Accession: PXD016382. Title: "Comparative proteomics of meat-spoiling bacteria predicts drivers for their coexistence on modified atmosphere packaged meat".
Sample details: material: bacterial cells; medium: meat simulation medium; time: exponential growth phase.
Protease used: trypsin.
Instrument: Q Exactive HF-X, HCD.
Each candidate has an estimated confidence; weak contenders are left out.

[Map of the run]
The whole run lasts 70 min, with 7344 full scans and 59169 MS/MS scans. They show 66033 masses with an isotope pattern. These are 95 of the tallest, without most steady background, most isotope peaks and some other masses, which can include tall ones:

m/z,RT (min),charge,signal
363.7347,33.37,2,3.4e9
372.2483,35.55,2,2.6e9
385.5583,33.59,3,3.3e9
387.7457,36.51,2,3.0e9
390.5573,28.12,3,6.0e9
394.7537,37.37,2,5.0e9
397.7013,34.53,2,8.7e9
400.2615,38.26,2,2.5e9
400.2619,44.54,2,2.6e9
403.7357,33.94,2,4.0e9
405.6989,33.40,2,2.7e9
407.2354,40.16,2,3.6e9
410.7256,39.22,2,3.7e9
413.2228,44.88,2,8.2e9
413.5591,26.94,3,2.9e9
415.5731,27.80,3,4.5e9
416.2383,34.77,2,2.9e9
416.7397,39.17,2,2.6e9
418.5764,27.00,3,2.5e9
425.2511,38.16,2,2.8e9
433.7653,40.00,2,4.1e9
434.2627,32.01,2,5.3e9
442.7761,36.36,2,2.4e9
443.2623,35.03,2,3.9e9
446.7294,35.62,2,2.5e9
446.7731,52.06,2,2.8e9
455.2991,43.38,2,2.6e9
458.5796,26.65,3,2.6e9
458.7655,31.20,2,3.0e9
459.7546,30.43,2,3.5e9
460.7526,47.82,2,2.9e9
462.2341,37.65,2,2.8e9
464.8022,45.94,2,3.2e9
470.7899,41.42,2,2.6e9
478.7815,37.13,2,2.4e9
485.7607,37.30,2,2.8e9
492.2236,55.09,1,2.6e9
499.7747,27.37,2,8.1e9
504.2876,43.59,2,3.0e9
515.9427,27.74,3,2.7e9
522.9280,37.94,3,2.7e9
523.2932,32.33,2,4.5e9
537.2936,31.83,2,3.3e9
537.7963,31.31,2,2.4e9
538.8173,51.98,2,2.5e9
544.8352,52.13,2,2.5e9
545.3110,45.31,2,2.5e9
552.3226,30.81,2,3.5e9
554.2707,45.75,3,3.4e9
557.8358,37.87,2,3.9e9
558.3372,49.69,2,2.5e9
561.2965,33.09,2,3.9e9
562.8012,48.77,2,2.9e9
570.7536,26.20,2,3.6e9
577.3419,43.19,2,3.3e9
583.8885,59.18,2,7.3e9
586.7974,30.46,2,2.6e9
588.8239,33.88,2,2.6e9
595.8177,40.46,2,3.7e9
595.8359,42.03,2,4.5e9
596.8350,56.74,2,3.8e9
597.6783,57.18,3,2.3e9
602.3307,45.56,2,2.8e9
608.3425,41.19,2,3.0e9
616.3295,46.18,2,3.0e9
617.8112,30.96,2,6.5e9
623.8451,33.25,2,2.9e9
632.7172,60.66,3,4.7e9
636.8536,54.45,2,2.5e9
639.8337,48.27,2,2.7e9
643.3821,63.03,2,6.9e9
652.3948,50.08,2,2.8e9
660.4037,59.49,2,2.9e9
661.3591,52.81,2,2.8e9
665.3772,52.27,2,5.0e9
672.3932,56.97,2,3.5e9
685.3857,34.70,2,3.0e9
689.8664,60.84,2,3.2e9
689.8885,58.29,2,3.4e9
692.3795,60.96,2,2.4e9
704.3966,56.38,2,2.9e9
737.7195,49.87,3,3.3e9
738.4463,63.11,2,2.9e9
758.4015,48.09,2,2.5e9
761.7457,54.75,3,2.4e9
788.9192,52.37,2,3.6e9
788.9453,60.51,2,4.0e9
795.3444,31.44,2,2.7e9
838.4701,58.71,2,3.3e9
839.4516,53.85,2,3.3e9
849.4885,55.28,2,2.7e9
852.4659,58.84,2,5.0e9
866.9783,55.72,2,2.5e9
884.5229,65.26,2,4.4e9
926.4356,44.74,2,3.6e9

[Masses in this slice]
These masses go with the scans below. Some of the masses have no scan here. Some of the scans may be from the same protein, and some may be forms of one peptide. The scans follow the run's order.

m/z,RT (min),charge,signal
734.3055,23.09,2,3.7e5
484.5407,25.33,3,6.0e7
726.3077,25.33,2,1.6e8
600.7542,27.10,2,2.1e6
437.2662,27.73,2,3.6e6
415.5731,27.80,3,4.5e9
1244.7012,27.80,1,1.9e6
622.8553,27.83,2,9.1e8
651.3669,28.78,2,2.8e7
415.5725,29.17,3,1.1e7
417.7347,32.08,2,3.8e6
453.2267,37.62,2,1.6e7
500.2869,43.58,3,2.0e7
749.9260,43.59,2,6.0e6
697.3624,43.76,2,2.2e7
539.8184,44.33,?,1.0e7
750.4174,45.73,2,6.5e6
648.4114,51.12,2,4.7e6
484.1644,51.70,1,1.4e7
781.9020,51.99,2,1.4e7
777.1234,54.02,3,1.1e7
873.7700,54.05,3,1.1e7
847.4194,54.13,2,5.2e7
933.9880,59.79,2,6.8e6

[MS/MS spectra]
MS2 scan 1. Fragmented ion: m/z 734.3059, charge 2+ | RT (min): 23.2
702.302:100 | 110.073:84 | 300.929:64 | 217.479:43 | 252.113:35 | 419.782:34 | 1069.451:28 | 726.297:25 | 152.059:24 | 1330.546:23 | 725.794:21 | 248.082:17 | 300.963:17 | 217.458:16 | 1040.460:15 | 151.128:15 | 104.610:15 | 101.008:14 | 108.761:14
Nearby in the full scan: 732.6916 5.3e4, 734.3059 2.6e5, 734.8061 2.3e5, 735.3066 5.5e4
Peak identities: y8 1069.451 | y10 +NM[Oxidation] 1330.546 | b2 +HN 252.113 | parent-NH3++ 725.794 | H immonium 110.073 | parent-NH3++ isotope 726.297
Best candidate: HNM[Oxidation]SEEEYQER
Estimated probability: 90%
Could also be: none close

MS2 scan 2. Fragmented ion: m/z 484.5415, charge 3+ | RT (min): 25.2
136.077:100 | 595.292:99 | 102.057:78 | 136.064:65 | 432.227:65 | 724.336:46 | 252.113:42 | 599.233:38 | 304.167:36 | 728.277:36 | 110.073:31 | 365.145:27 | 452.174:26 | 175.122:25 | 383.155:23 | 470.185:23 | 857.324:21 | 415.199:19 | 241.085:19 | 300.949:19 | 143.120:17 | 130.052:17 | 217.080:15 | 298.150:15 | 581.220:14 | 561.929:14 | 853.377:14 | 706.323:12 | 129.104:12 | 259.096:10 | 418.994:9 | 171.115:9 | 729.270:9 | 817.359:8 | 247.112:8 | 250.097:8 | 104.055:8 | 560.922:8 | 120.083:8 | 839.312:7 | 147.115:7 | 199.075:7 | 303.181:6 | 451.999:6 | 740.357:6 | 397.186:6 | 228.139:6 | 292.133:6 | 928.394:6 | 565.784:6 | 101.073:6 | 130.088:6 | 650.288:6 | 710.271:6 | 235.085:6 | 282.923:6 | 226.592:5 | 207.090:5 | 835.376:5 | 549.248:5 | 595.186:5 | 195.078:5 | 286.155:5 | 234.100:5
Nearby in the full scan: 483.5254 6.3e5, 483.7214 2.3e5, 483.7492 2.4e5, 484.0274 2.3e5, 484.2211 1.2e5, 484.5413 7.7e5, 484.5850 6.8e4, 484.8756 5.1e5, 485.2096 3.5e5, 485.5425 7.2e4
Peak identities: y1 +R 175.122 | y2 +E 304.167 | y3 +Q 432.227 | y4 +Y 595.292 | y4++ 298.150 | y5 +E 724.336 | y6 +E 853.377 | b2 +HN 252.113 | b3 +M 383.155 | b4 +S 470.185 | b5 +E 599.233 | b6 +E 728.277 | b7 +E 857.324 | y2-H2O 286.155 | y3-NH3 415.199 | y5-H2O 706.323 | y6-H2O 835.376 | b2-H2O 234.100 | b2-NH3 235.085 | b3-H2O 365.145 | b4-H2O 452.174 | b4-H2O++ 226.592 | b5-H2O 581.220 | b6-H2O 710.271 | b7-H2O 839.312 | int. EE-H2O 241.085 | int. EE 259.096 | int. YQ 292.133 | Q immonium 101.073 | E immonium 102.057 | M immonium 104.055 | H immonium 110.073 | Y immonium 136.077
Best candidate: HNMSEEEYQER
Estimated probability: 99%
Could also be: none close

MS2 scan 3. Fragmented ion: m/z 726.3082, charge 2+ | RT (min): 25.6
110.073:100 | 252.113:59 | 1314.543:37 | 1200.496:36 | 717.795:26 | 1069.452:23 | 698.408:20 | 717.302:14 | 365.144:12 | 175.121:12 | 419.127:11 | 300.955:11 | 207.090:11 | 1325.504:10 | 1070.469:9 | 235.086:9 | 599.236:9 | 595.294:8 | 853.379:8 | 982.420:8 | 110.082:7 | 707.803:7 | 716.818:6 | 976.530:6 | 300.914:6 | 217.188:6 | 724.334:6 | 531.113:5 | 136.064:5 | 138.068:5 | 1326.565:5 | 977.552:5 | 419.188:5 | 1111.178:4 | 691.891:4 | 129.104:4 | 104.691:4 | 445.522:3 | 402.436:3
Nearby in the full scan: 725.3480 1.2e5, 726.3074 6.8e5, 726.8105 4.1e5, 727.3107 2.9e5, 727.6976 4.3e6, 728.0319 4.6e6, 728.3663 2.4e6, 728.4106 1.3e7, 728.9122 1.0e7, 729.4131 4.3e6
Same neutral mass as scan 2, in a different charge state and at about the same time. Shared peaks include scan 2's b2, b5, y1, y4, y5 and y6.
Peak identities: y1 +R 175.121 | y4 +YQE 595.294 | y5 +E 724.334 | y6 +E 853.379 | y7 +E 982.420 | y8 +S 1069.452 | y9 +M 1200.496 | y10 +N 1314.543 | b2 +HN 252.113 | b5 +MSE 599.236 | b2-NH3 235.086 | b3-H2O 365.144 | parent-H2O++ 717.302 | parent-NH3++ 717.795 | H immonium 110.073
Best candidate: HNMSEEEYQER
Estimated probability: 99%
Could also be: none close

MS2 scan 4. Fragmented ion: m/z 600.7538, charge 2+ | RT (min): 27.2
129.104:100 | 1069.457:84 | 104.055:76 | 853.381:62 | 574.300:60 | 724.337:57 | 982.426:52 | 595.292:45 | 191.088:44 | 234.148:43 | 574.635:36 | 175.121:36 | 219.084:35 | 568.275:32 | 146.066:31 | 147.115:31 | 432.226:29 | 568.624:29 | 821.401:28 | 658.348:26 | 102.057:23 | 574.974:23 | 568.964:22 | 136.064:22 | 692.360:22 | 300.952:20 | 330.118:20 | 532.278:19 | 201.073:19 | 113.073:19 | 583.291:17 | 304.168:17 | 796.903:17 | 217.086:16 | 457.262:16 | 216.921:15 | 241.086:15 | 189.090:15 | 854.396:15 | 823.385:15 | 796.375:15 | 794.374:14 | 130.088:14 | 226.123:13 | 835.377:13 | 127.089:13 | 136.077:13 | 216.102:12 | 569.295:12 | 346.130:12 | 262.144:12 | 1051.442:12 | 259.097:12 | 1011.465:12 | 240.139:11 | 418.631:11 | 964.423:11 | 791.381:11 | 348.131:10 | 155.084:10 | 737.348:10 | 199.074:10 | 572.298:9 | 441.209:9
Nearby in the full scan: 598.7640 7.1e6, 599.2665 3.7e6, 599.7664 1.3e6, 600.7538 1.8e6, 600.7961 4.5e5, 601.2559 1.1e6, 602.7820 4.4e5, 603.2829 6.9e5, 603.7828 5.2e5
Relative to scan 3, the neutral mass is about 251.11 Da lighter. Recurring here: scan 3's y1, y4, y5, y6, y7 and y8. Shifted by that mass: scan 3's b5 to 348.131 (b3 here).
Peak identities: y1 +R 175.121 | y2 +E 304.168 | y3 +Q 432.226 | y4 +Y 595.292 | y5 +E 724.337 | y6 +E 853.381 | y7 +E 982.426 | y8 +S 1069.457 | b2 +MS 219.084 | b3 +E 348.131 | y6-H2O 835.377 | y7-H2O 964.423 | y8-H2O 1051.442 | b2-H2O 201.073 | b3-H2O 330.118 | a2 191.088 | int. SEE 346.130 | E immonium 102.057 | M immonium 104.055 | Y immonium 136.077
Best candidate: MSEEEYQER
Estimated probability: 99%
Could also be: none close

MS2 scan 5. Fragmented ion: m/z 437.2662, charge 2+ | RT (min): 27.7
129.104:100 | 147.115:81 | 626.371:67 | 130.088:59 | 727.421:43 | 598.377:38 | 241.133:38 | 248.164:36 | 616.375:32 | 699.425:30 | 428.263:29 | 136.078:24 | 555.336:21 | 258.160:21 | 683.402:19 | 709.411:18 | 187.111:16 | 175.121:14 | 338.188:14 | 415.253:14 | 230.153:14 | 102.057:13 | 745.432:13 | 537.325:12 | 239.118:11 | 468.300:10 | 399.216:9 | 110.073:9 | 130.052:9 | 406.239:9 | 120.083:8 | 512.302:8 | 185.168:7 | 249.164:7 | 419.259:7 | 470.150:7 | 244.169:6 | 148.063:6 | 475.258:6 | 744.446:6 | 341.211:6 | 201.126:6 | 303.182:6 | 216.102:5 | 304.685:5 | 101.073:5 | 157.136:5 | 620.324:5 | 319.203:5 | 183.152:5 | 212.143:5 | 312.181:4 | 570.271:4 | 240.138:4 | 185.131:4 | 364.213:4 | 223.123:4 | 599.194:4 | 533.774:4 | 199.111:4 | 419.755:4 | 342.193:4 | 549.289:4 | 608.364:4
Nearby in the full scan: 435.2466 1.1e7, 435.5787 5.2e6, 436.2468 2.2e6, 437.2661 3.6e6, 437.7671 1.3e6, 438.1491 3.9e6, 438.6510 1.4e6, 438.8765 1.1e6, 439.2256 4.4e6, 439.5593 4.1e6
Peak identities: y1 +K 147.115 | y2 +T 248.164 | y3 +A 319.203 | y4 +S 406.239 | y6 +PL 616.375 | b2 +TR 258.160 | b4 +PL 468.300 | b5 +S 555.336 | b6 +A 626.371 | b7 +T 727.421 | b7++ 364.213 | y1-H2O 129.104 | y1-NH3 130.088 | y2-H2O 230.153 | b2-NH3 241.133 | b3-NH3 338.188 | b5-H2O 537.325 | b6-H2O 608.364 | b6-H2O++ 304.685 | b7-H2O 709.411 | a6 598.377 | a7 699.425 | parent-H2O++ 428.263 | int. LS 201.126
Best candidate: TRPLSATK
Estimated probability: 99%
Could also be: none close

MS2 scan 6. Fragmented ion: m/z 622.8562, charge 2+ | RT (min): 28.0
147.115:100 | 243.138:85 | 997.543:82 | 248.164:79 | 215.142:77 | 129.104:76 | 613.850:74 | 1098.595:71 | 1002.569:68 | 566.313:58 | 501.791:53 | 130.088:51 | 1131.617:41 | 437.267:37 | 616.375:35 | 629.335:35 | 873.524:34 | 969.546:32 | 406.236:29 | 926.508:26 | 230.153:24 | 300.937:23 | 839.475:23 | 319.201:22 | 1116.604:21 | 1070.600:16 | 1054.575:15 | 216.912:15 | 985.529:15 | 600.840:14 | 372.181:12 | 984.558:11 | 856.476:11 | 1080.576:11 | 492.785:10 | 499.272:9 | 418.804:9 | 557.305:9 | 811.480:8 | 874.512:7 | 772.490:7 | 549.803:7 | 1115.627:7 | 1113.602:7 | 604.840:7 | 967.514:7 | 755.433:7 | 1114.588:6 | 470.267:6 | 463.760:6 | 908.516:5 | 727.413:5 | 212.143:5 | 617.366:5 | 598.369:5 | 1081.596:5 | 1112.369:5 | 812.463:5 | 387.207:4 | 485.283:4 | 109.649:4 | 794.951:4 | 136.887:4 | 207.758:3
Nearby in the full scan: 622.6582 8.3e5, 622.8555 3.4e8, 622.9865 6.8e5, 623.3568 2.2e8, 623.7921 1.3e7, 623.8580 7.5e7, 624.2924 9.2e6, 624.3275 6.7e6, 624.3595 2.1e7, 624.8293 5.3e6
Relative to scan 5, this peptide measures about 371.18 Da heavier. The peaks in common include scan 5's y1, y2, y3, y4 and y6. Moved by the same mass: that scan's b2 to 629.335 (b5 here), b4 to 839.475 (b7 here), b5 to 926.508 (b8 here), b6 to 997.543 (b9 here), b7 to 1098.595 (b10 here).
Peak identities: y1 +K 147.115 | y2 +T 248.164 | y3 +A 319.201 | y4 +S 406.236 | y6 +PL 616.375 | y7 +R 772.490 | y8 +T 873.524 | y8++ 437.267 | y9 +E 1002.569 | y9++ 501.791 | y10 +E 1131.617 | y10++ 566.313 | b2 +IE 243.138 | b3 +E 372.181 | b5 +TR 629.335 | b7 +PL 839.475 | b8 +S 926.508 | b8++ 463.760 | b9 +A 997.543 | b9++ 499.272 | b10 +T 1098.595 | b10++ 549.803 | y1-H2O 129.104 | y1-NH3 130.088 | y2-H2O 230.153 | y6-H2O 598.369 | y9-H2O 984.558 | y9-H2O++ 492.785 | y10-H2O 1113.602 | y10-NH3 1114.588 | y10-H2O++ 557.305 | b10-H2O 1080.576 | a2 215.142 | a7 811.480 | a9 969.546 | a10 1070.600 | parent-H2O++ 613.850 | int. ETR 387.207 | int. PLSAT 470.267
Best candidate: IEETRPLSATK
Estimated probability: 99%
Could also be: none close

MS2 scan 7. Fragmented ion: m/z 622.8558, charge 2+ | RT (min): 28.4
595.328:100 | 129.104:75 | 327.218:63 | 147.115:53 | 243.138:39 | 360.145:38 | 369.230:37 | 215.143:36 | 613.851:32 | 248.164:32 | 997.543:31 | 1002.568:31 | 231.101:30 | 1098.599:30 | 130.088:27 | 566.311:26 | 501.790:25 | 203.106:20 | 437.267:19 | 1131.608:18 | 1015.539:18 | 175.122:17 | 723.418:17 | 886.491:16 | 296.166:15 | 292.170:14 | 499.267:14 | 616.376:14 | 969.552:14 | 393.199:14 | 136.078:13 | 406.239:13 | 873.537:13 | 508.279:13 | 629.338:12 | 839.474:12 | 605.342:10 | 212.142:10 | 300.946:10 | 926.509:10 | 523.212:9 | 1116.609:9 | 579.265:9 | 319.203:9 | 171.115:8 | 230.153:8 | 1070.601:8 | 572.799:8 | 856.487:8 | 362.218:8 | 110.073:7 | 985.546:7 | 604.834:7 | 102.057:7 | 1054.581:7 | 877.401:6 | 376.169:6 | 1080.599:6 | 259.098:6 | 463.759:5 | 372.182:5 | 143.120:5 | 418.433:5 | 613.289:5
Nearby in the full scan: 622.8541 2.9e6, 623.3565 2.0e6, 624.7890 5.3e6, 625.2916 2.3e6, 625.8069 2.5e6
Same precursor as scan 6 and at about the same time. Shared peaks include that scan's y3, y4, y6, y8++, y9, y9++, y10 and y10++.
Peak identities: y1 +K 147.115 | y2 +T 248.164 | y3 +A 319.203 | y4 +S 406.239 | y6 +PL 616.376 | y8++ +TR 437.267 | y9 +E 1002.568 | y9++ 501.790 | y10 +E 1131.608 | y10++ 566.311 | b2 +IE 243.138 | b3 +E 372.182 | b5 +TR 629.338 | b7 +PL 839.474 | b8 +S 926.509 | b8++ 463.759 | b9 +A 997.543 | b10 +T 1098.599 | y1-H2O 129.104 | y1-NH3 130.088 | y2-H2O 230.153 | y9-NH3 985.546 | a2 215.143 | a9 969.552 | a10 1070.601 | parent-H2O++ 613.851 | int. ET-CO 203.106 | int. ET 231.101 | int. EE 259.098 | int. EET 360.145 | E immonium 102.057
Best candidate: IEETRPLSATK
Estimated probability: 99%
Could also be: none close

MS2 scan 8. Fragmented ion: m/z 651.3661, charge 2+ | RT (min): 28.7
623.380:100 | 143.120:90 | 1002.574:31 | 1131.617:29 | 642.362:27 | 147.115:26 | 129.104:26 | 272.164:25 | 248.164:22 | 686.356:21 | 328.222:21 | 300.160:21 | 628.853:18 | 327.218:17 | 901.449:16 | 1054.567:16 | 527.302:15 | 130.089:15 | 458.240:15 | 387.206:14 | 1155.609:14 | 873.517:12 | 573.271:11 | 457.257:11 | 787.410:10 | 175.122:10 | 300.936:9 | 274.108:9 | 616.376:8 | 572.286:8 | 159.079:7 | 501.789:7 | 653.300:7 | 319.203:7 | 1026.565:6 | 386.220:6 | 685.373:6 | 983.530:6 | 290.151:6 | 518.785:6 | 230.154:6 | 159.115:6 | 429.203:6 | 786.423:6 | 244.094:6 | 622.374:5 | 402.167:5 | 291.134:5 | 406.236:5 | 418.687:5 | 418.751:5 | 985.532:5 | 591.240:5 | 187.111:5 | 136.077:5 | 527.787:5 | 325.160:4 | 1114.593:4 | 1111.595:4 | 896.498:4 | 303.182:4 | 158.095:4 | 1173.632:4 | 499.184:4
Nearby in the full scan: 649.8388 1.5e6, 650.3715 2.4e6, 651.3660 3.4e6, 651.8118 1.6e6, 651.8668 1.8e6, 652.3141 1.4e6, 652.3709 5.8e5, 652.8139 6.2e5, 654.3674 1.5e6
Relative to scan 6, this peptide measures about 57.02 Da heavier. Recurring here: scan 6's y1, y2, y3, y4, y6, y9, y9++ and y10. Shifted by that mass: scan 6's b2 to 300.160, b3 to 429.203, b5 to 686.356, b7 to 896.498, b8 to 983.530.
Peak identities: y1 +K 147.115 | y2 +T 248.164 | y3 +A 319.203 | y4 +S 406.236 | y6 +PL 616.376 | y9 +ETR 1002.574 | y9++ 501.789 | y10 +E 1131.617 | b2 +[Carbamidomethyl]-IE 300.160 | b3 +E 429.203 | b5 +TR 686.356 | b7 +PL 896.498 | b8 +S 983.530 | b9 +A 1054.567 | b9++ 527.787 | b10 +T 1155.609 | y1-H2O 129.104 | y1-NH3 130.089 | y2-H2O 230.154 | y10-NH3 1114.593 | b9-H2O++ 518.785 | a1 143.120 | a2 272.164 | parent-H2O++ 642.362 | int. SA 159.079 | int. ETR 387.206
Best candidate: [Carbamidomethyl]-IEETRPLSATK
Estimated probability: 80%
Could also be: none close

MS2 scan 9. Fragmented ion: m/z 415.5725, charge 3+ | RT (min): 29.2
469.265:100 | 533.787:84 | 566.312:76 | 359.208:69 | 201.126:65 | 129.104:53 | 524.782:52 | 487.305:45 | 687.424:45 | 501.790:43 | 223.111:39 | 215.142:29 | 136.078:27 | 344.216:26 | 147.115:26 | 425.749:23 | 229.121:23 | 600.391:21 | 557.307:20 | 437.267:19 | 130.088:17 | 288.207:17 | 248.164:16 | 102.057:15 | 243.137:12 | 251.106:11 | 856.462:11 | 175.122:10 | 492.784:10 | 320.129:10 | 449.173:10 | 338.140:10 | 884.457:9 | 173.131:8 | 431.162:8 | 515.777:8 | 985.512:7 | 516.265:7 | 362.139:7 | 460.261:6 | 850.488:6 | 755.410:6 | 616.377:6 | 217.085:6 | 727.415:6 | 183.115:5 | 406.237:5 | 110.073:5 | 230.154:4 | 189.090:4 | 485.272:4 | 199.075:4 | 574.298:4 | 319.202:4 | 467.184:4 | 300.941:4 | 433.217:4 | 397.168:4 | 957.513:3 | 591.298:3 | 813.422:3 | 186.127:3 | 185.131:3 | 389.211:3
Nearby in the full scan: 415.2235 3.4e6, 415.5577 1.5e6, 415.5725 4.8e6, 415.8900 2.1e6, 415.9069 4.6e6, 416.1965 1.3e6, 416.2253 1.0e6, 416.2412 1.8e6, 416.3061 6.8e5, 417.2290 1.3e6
Same neutral mass as scan 7, in a different charge state. The peaks in common include scan 7's y1, y2, y3, y4, y6, y8++, y9++ and y10++.
Peak identities: y1 +K 147.115 | y2 +T 248.164 | y3 +A 319.202 | y4 +S 406.237 | y6 +PL 616.377 | y8++ +TR 437.267 | y9++ +E 501.790 | y10++ +E 566.312 | b2 +IE 243.137 | y1-H2O 129.104 | y1-NH3 130.088 | y2-H2O 230.154 | y4-NH3 389.211 | y9-H2O++ 492.784 | y10-H2O++ 557.307 | a2 215.142 | E immonium 102.057
Best candidate: IEETRPLSATK
Estimated probability: 99%
Could also be: none close

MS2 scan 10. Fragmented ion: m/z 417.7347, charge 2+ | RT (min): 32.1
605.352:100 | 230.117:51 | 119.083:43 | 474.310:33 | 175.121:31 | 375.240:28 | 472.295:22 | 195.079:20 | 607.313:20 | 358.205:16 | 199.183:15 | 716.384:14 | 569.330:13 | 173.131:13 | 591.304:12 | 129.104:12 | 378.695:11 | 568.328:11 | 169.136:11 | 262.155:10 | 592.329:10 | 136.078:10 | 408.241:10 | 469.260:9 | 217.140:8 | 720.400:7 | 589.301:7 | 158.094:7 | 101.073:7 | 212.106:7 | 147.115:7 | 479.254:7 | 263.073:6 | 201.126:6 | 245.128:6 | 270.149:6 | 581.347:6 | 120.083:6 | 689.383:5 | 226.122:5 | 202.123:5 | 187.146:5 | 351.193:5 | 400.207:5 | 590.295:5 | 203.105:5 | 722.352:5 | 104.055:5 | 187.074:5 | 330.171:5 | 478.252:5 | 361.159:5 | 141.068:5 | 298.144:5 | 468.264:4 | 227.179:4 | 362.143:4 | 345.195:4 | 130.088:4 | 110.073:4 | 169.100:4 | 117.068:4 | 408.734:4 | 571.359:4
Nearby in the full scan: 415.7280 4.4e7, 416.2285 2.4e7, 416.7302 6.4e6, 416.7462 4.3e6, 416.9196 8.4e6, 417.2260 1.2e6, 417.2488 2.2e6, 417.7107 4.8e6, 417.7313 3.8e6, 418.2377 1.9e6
Peak identities: y1 +R 175.121 | y2 +S 262.155 | y3 +L 375.240 | y4 +V 474.310 | y5 +M 605.352 | b2 +TQ 230.117 | b3 +M 361.159 | y1-NH3 158.094 | y2-NH3 245.128 | y6-NH3 716.384 | y6-H2O++ 358.205 | b2-H2O 212.106 | a2 202.123 | parent-H2O++ 408.734 | int. LS-CO 173.131 | int. LS 201.126 | Q immonium 101.073 | M immonium 104.055
Best candidate: TQMVLSR
Estimated probability: 99%
Could also be: none close

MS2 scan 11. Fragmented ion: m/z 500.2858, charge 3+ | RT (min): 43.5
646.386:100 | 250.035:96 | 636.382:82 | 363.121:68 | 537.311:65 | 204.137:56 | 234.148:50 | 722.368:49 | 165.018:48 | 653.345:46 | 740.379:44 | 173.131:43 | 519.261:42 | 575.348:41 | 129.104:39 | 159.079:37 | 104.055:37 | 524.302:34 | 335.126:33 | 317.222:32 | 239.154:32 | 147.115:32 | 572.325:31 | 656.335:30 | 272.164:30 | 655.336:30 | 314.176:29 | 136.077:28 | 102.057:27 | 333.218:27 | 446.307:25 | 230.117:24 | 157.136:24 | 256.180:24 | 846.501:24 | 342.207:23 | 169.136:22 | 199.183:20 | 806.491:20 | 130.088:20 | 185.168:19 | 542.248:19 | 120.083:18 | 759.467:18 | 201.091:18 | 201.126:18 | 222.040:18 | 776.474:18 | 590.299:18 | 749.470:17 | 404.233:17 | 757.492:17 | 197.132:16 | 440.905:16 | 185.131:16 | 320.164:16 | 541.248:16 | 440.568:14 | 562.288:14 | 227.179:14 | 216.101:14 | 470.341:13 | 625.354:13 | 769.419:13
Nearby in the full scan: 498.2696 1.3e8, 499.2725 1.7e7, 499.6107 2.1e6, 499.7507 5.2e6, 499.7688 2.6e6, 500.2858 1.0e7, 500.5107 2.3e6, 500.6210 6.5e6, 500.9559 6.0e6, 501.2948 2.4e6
Peak identities: y1 +K 147.115 | y2 +S 234.148 | y3 +V 333.218 | y4 +L 446.307 | y5 +E 575.348 | y6 +A 646.386 | y7 +L 759.467 | y8 +S 846.501 | b2 +VR 256.180 | b5 +PNG 524.302 | b6 +E 653.345 | b7 +S 740.379 | y1-H2O 129.104 | y1-NH3 130.088 | b2-NH3 239.154 | b7-H2O 722.368 | a6 625.354 | int. SLA 272.164 | int. LAE 314.176 | int. ELV 342.207 | E immonium 102.057
Best candidate: VRPNGESLAELVSK
Estimated probability: 99%
Could also be: none close

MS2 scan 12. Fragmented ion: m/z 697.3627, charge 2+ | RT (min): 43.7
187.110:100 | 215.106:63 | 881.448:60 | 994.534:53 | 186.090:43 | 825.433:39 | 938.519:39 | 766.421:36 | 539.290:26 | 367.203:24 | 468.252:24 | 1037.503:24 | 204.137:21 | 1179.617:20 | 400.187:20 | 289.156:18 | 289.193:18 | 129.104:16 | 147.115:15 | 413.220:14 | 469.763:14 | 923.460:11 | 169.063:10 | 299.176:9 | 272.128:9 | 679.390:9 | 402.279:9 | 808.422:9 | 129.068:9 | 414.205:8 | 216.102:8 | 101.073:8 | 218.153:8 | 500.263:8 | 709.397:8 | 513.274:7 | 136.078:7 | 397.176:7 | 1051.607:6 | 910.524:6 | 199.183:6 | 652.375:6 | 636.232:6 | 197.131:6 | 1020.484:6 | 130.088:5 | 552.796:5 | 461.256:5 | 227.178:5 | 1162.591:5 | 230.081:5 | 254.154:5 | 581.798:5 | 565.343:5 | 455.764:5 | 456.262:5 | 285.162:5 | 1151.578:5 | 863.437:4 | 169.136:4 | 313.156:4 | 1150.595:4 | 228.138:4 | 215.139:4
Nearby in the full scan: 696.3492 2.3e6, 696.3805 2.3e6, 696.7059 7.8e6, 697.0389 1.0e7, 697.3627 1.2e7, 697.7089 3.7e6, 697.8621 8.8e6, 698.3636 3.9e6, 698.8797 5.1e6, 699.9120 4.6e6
Peak identities: y1 +K 147.115 | y2 +G 204.137 | y3 +Y 367.203 | y4 +T 468.252 | y5 +A 539.290 | y6 +I 652.375 | y7 +G 709.397 | y8 +G 766.421 | y9 +D 881.448 | y10 +L 994.534 | y12 +GQ 1179.617 | b2 +DV 215.106 | b3 +G 272.128 | b4 +Q 400.187 | b5 +L 513.274 | y1-H2O 129.104 | y1-NH3 130.088 | y9-H2O 863.437 | y11-H2O++ 552.796 | y12-NH3 1162.591 | y12-NH3++ 581.798 | a2 187.110 | int. GQ 186.090 | int. GGI 228.138 | int. DGG 230.081 | int. VGQ 285.162 | int. GQL 299.176 | int. GQLD 414.205 | Q immonium 101.073 | Y immonium 136.078
Best candidate: DVGQLDGGIATYGK
Estimated probability: 99%
Could also be: none close
Looks chimeric with: TNQRPVELINDENYIAAK, 3+, precursor 696.71. Ions: b2 216.102 | y2 218.153 | y3 289.193 | y4 402.279 | b4 500.263 | y5 565.343 | y6 679.390 | b7 825.433 | y8 923.460 | b8 938.519 | y9 1037.503 | b9 1051.607 | y10 1150.595

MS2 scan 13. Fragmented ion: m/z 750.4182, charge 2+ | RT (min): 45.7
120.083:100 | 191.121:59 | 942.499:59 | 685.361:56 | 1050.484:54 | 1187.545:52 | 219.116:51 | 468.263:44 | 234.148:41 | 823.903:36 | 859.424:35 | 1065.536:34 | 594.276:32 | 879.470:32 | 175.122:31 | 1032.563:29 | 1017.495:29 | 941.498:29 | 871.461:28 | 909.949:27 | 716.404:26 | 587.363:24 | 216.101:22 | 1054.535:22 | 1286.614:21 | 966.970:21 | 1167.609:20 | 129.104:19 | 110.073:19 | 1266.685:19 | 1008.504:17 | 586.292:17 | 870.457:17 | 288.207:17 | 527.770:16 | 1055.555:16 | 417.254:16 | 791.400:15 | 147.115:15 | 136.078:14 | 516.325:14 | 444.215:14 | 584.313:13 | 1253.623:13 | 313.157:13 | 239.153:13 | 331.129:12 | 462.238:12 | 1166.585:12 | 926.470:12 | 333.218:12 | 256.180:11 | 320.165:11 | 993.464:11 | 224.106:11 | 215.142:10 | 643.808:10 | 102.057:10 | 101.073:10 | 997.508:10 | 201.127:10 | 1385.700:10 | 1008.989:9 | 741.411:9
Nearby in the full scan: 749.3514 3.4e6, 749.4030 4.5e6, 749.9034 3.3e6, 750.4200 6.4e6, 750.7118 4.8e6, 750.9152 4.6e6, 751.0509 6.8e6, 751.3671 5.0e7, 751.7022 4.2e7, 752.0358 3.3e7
Compared with scan 11, this peptide measures about 0.99 Da heavier. Recurring here: that scan's b2, y1, y2 and y3.
Peak identities: y1 +K 147.115 | y2 +S 234.148 | y3 +V 333.218 | y10 1032.563 | b2 +VR 256.180 | b4 +PN[Deamidated] 468.263 | b10 1054.535 | b10++ 527.770 | b11 +L 1167.609 | b11++ 584.313 | b12 +V 1266.685 | y1-H2O 129.104 | b2-NH3 239.153 | parent-H2O++ 741.411 | E immonium 102.057
Best candidate: VRPN[Deamidated]GESLAELVSK
Estimated probability: 85%
Could also be: none close

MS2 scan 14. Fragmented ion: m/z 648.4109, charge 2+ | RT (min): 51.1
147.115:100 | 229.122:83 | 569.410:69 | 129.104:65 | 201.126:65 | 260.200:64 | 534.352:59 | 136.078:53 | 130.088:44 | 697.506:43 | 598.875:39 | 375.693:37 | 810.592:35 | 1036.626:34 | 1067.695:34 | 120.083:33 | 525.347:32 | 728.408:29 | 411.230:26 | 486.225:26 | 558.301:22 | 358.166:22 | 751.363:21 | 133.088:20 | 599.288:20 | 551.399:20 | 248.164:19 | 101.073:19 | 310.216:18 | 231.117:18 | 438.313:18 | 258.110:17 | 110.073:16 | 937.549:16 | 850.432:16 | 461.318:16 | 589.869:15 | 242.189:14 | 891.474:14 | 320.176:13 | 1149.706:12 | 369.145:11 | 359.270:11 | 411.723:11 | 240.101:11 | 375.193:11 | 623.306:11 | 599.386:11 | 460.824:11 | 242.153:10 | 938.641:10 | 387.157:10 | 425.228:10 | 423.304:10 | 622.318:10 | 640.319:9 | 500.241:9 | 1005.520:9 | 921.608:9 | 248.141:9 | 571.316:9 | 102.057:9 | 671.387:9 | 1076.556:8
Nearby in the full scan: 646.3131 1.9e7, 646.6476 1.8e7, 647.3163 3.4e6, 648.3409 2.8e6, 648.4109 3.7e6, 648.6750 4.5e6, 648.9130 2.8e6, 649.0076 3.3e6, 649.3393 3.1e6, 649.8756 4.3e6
Peak identities: y1 +K 147.115 | y2 +I 260.200 | y3 +V 359.270 | y5 +PL 569.410 | y6 +K 697.506 | y7 +L 810.592 | y9 +EQ 1067.695 | y9++ 534.352 | y10++ +E 598.875 | b2 +VE 229.122 | b3 +E 358.166 | b4 +Q 486.225 | b8 937.549 | b9 +V 1036.626 | b10 +I 1149.706 | y1-H2O 129.104 | y1-NH3 130.088 | y2-H2O 242.189 | y8-NH3++ 461.318 | y9-H2O++ 525.347 | y10-H2O++ 589.869 | a2 201.126 | int. EQ-H2O 240.101 | int. QL 242.153 | int. EQ 258.110 | int. PLV 310.216 | int. EEQ-H2O 369.145 | int. EEQ 387.157 | int. PLVI 423.304 | int. KPLV 438.313 | int. EEQL 500.241 | Q immonium 101.073 | E immonium 102.057
Best candidate: VEEQLKPLVIK
Estimated probability: 99%
Could also be: none close

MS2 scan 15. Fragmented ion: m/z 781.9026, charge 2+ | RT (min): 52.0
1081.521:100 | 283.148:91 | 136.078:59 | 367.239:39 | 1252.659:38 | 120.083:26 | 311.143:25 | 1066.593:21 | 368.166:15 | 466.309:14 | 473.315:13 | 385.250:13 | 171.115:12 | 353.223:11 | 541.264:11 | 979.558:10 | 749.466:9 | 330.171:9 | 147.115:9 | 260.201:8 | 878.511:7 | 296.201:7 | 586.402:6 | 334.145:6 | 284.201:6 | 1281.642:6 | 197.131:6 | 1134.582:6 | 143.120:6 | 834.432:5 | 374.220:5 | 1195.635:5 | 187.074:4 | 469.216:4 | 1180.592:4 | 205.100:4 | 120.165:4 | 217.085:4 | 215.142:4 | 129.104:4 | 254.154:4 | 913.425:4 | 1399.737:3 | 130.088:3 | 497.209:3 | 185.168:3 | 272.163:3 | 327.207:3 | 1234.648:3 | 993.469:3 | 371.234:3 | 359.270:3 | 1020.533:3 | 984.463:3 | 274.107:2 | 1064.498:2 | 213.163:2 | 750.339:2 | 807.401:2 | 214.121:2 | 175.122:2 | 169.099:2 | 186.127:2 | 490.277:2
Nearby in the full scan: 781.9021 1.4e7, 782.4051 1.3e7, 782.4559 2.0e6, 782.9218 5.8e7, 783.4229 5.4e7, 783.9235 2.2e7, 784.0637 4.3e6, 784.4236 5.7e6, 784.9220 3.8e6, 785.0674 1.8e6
Peak identities: y1 +K 147.115 | y2 +I 260.201 | y3 +V 359.270 | y4 +N 473.315 | y5 +I 586.402 | y6 +Y 749.466 | y7 +E 878.511 | y8 +T 979.558 | y9 +S 1066.593 | y10 +E 1195.635 | y11 +G 1252.659 | y12 +F 1399.737 | b2 +YF 311.143 | b3 +G 368.166 | b4 +E 497.209 | y1-H2O 129.104 | y1-NH3 130.088 | y11-H2O 1234.648 | a2 283.148 | a4 469.216 | int. VI-CO 185.168 | int. NV-CO 186.127 | int. GE 187.074 | int. FG 205.100 | int. VI 213.163 | int. NV 214.121 | int. ES 217.085 | int. GES 274.107 | int. INV 327.207 | int. FGE 334.145 | F immonium 120.083 | Y immonium 136.078
Best candidate: YFGESTEYINVIK
Estimated probability: 99%
Could also be: none close

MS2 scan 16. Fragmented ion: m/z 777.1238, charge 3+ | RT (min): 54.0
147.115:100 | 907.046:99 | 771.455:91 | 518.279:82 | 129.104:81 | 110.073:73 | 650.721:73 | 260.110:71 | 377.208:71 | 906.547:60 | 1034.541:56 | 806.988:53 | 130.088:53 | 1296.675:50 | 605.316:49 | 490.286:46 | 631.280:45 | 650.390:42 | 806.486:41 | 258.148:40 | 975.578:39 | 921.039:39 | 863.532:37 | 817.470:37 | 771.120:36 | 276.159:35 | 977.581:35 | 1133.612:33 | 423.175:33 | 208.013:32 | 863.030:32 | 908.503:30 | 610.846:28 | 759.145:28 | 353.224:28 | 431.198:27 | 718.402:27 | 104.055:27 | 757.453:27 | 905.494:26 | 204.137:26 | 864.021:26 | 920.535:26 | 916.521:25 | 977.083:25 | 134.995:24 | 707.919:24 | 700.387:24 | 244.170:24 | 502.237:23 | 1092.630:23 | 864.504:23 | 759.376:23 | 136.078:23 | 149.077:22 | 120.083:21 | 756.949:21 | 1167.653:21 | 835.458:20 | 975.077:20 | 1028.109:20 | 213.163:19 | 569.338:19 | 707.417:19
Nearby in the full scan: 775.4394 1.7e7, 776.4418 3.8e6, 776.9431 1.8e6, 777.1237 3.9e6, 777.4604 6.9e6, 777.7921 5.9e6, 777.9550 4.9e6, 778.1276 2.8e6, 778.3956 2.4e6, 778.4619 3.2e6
Peak identities: y1 +K 147.115 | y2 +E 276.159 | y3 +T 377.208 | y13++ 707.417 | y14++ +V 756.949 | y15++ +V 806.486 | y16++ +I 863.030 | y17++ +S 906.547 | y18++ +H 975.077 | b5 518.279 | b6 +S 605.316 | b7 +I 718.402 | b8 +V 817.470 | b18++ 920.535 | b19++ +I 977.083 | y1-H2O 129.104 | y1-NH3 130.088 | y2-H2O 258.148 | b7-H2O 700.387 | a5 490.286 | parent-H2O+++ 771.120 | parent-NH3+++ 771.455 | H immonium 110.073 | y13++ isotope 707.919 | y14++ isotope 757.453 | y15++ isotope 806.988 | y16++ isotope 863.532 | y17++ isotope 907.046 | b18++ isotope 921.039 | y18++ isotope 975.578 | b19++ isotope 977.581
Best candidate: [Gln->pyro-Glu]-QLGVHSIVVGSAITRPQLITEK
Estimated probability: 90%
Could also be: none close

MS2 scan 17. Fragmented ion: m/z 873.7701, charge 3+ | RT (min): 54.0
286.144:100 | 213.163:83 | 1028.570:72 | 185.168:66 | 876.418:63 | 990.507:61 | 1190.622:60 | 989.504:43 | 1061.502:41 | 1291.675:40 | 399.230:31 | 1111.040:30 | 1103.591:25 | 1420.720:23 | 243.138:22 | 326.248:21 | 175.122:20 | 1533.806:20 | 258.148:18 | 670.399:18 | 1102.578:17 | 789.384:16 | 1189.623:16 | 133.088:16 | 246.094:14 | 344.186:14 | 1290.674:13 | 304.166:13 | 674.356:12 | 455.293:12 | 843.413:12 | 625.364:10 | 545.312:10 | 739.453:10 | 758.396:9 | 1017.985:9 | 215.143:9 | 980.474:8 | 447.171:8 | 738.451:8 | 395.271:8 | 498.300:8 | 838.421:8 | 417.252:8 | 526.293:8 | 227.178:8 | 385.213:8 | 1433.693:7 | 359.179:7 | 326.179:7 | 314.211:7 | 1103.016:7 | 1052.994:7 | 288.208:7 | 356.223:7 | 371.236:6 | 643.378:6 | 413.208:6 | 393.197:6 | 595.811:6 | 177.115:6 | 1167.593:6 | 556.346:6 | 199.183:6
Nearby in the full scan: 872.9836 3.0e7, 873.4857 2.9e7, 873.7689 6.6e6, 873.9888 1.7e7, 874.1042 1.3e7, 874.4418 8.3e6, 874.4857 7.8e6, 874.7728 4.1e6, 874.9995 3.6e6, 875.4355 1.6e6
Peak identities: y1 +R 175.122 | y3 +MS 393.197 | y7 843.413 | y8 +H 980.474 | y10 +PL 1190.622 | y10++ 595.811 | y12 +NE 1433.693 | y14++ +LE 838.421 | y17++ +C[Carbamidomethyl]QA 1017.985 | y18++ +S 1061.502 | y19++ +V 1111.040 | b3 +DGL 286.144 | b4 +I 399.230 | b5 +V 498.300 | y7-H2O++ 413.208 | y18-NH3++ 1052.994 | a3 258.148 | a4 371.236 | int. SC[Carbamidomethyl]QA 447.171
Best candidate: DGLIVSC[Carbamidomethyl]QALENEPLHSSYIMSR
Estimated probability: 99%
Could also be: none close
Looks chimeric with: VILETSLLSDEQIER, 2+, precursor 872.98. Ions: b2 213.163 | y2 304.166 | b3 326.248 | y3 417.252 | b4 455.293 | y4 545.312 | b5 556.346 | b6 643.378 | y5 674.356 | y6 789.384 | y7 876.418 | y8 989.504 | y10 1189.623 | y11 1290.674

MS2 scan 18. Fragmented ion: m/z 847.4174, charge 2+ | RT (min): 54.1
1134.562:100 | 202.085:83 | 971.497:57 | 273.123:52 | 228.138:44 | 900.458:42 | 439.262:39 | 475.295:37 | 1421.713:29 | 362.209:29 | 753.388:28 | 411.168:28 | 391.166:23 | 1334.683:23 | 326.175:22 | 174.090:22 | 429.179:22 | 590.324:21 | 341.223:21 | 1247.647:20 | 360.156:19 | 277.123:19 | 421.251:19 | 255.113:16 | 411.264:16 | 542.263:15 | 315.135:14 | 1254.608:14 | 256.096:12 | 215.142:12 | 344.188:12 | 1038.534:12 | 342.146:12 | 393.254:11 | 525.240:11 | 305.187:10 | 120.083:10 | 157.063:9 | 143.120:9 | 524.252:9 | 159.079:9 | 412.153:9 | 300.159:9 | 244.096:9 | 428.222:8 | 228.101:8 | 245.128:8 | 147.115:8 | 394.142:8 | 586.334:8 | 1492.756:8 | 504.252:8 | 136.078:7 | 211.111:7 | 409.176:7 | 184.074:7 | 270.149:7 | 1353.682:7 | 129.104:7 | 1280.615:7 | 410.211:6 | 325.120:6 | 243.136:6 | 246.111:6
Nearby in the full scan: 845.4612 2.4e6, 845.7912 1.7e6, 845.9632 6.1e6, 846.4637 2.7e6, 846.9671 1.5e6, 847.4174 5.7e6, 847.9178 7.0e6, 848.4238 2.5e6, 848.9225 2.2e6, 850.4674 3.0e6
Peak identities: y1 +K 147.115 | y3 +SA 305.187 | y4 +G 362.209 | y5 +L 475.295 | y6 +D 590.324 | y7 +Y 753.388 | y8 +F 900.458 | y9 +A 971.497 | y10 +Y 1134.562 | y11 +I 1247.647 | y12 +S 1334.683 | y13 +S 1421.713 | y14 +A 1492.756 | b2 +NS 202.085 | b3 +A 273.123 | b4 +S 360.156 | y1-H2O 129.104 | b2-H2O 184.074 | b3-H2O 255.113 | b3-NH3 256.096 | b4-H2O 342.146 | b5-H2O 429.179 | b6-H2O 542.263 | a2 174.090 | a3 245.128 | int. SA 159.079 | int. SAS-H2O 228.101 | int. SAS 246.111 | F immonium 120.083 | Y immonium 136.078
Best candidate: NSASSIYAFYDLGSAK
Estimated probability: 99%
Could also be: none close

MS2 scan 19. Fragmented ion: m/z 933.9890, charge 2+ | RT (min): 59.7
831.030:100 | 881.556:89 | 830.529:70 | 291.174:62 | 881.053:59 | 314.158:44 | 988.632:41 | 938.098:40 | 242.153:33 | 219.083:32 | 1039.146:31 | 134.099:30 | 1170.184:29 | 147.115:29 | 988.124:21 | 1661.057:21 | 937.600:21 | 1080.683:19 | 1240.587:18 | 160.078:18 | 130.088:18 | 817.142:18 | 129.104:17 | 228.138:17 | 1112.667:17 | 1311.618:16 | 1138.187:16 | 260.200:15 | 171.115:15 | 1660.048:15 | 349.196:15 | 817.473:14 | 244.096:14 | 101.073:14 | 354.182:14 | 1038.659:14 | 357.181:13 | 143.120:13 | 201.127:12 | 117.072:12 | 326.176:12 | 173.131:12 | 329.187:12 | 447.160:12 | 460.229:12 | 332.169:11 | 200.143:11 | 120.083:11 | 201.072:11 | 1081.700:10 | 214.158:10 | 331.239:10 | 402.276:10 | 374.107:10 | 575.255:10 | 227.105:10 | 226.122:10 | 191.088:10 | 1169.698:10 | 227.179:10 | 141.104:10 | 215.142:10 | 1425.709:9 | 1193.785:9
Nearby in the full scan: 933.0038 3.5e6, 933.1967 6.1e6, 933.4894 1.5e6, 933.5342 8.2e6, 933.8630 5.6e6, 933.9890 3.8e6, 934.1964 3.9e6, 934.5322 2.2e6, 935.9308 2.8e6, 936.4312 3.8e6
Peak identities: y10 1240.587 | y11 +A 1311.618 | b2 +QL 242.153 | b3-NH3 326.176 | a1 101.073 | a2 214.158 | F immonium 120.083
Best candidate: QLTVLAGDFYSGLYYR as its M+1 isotope
Estimated probability: 25%
Could also be: none close

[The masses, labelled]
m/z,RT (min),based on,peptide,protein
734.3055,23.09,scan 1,HNM[Oxidation]SEEEYQER,ybfQ
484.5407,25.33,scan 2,HNMSEEEYQER,ybfQ
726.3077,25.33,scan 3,HNMSEEEYQER,ybfQ
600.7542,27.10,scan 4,MSEEEYQER,ybfQ
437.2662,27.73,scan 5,TRPLSATK,rpsQ
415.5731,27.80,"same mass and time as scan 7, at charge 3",IEETRPLSATK,rpsQ
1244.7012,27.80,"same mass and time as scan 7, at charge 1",IEETRPLSATK,rpsQ
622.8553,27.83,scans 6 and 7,IEETRPLSATK,rpsQ
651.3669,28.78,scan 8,[Carbamidomethyl]-IEETRPLSATK (uncertain),"rpsQ, if the peptide is right"
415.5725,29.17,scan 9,IEETRPLSATK,rpsQ
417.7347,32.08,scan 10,TQMVLSR,prmC
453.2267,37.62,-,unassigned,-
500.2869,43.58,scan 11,VRPNGESLAELVSK,nanE
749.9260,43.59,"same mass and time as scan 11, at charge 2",VRPNGESLAELVSK,nanE
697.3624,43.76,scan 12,DVGQLDGGIATYGK,ybfQ
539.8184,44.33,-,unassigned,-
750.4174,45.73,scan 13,VRPN[Deamidated]GESLAELVSK,nanE
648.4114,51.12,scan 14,VEEQLKPLVIK,dhaM
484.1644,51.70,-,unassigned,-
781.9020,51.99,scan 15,YFGESTEYINVIK,Heptaprenyl diphosphate synthase (A0A291BZL3)
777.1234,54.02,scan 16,[Gln->pyro-Glu]-QLGVHSIVVGSAITRPQLITEK,nanE
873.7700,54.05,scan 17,DGLIVSC[Carbamidomethyl]QALENEPLHSSYIMSR,nanE
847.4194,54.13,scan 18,NSASSIYAFYDLGSAK,dhaM
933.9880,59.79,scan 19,QLTVLAGDFYSGLYYR as its M+1 isotope (only a guess),"Heptaprenyl diphosphate synthase (A0A291BZL3), if the peptide is right"

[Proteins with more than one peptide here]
- Scans 1, 2, 3, 4 and 12: 3 peptides of tRNA uridine(34) hydroxylase (ybfQ, A0A1D2JTH6). These scans cover residues 202-215 and 302-312 of its 320 residues.
- Scans 5, 6, 7 and 9: 2 peptides of Small ribosomal subunit protein uS17 (rpsQ, A0A1D2KD04). These scans cover residues 63-73 of its 87 residues. Scan 8 may belong here too.
- Scans 11, 13, 16 and 17: 3 peptides of Putative N-acetylmannosamine-6-phosphate 2-epimerase (nanE, A0A1D2KAI5). These scans cover residues 11-33, 106-119 and 202-223 of its 232 residues.
- Scans 14 and 18: 2 peptides of phosphoenolpyruvate--glycerone phosphotransferase (dhaM, A0A1D2K391). These scans cover residues 57-72 and 113-123 of its 123 residues.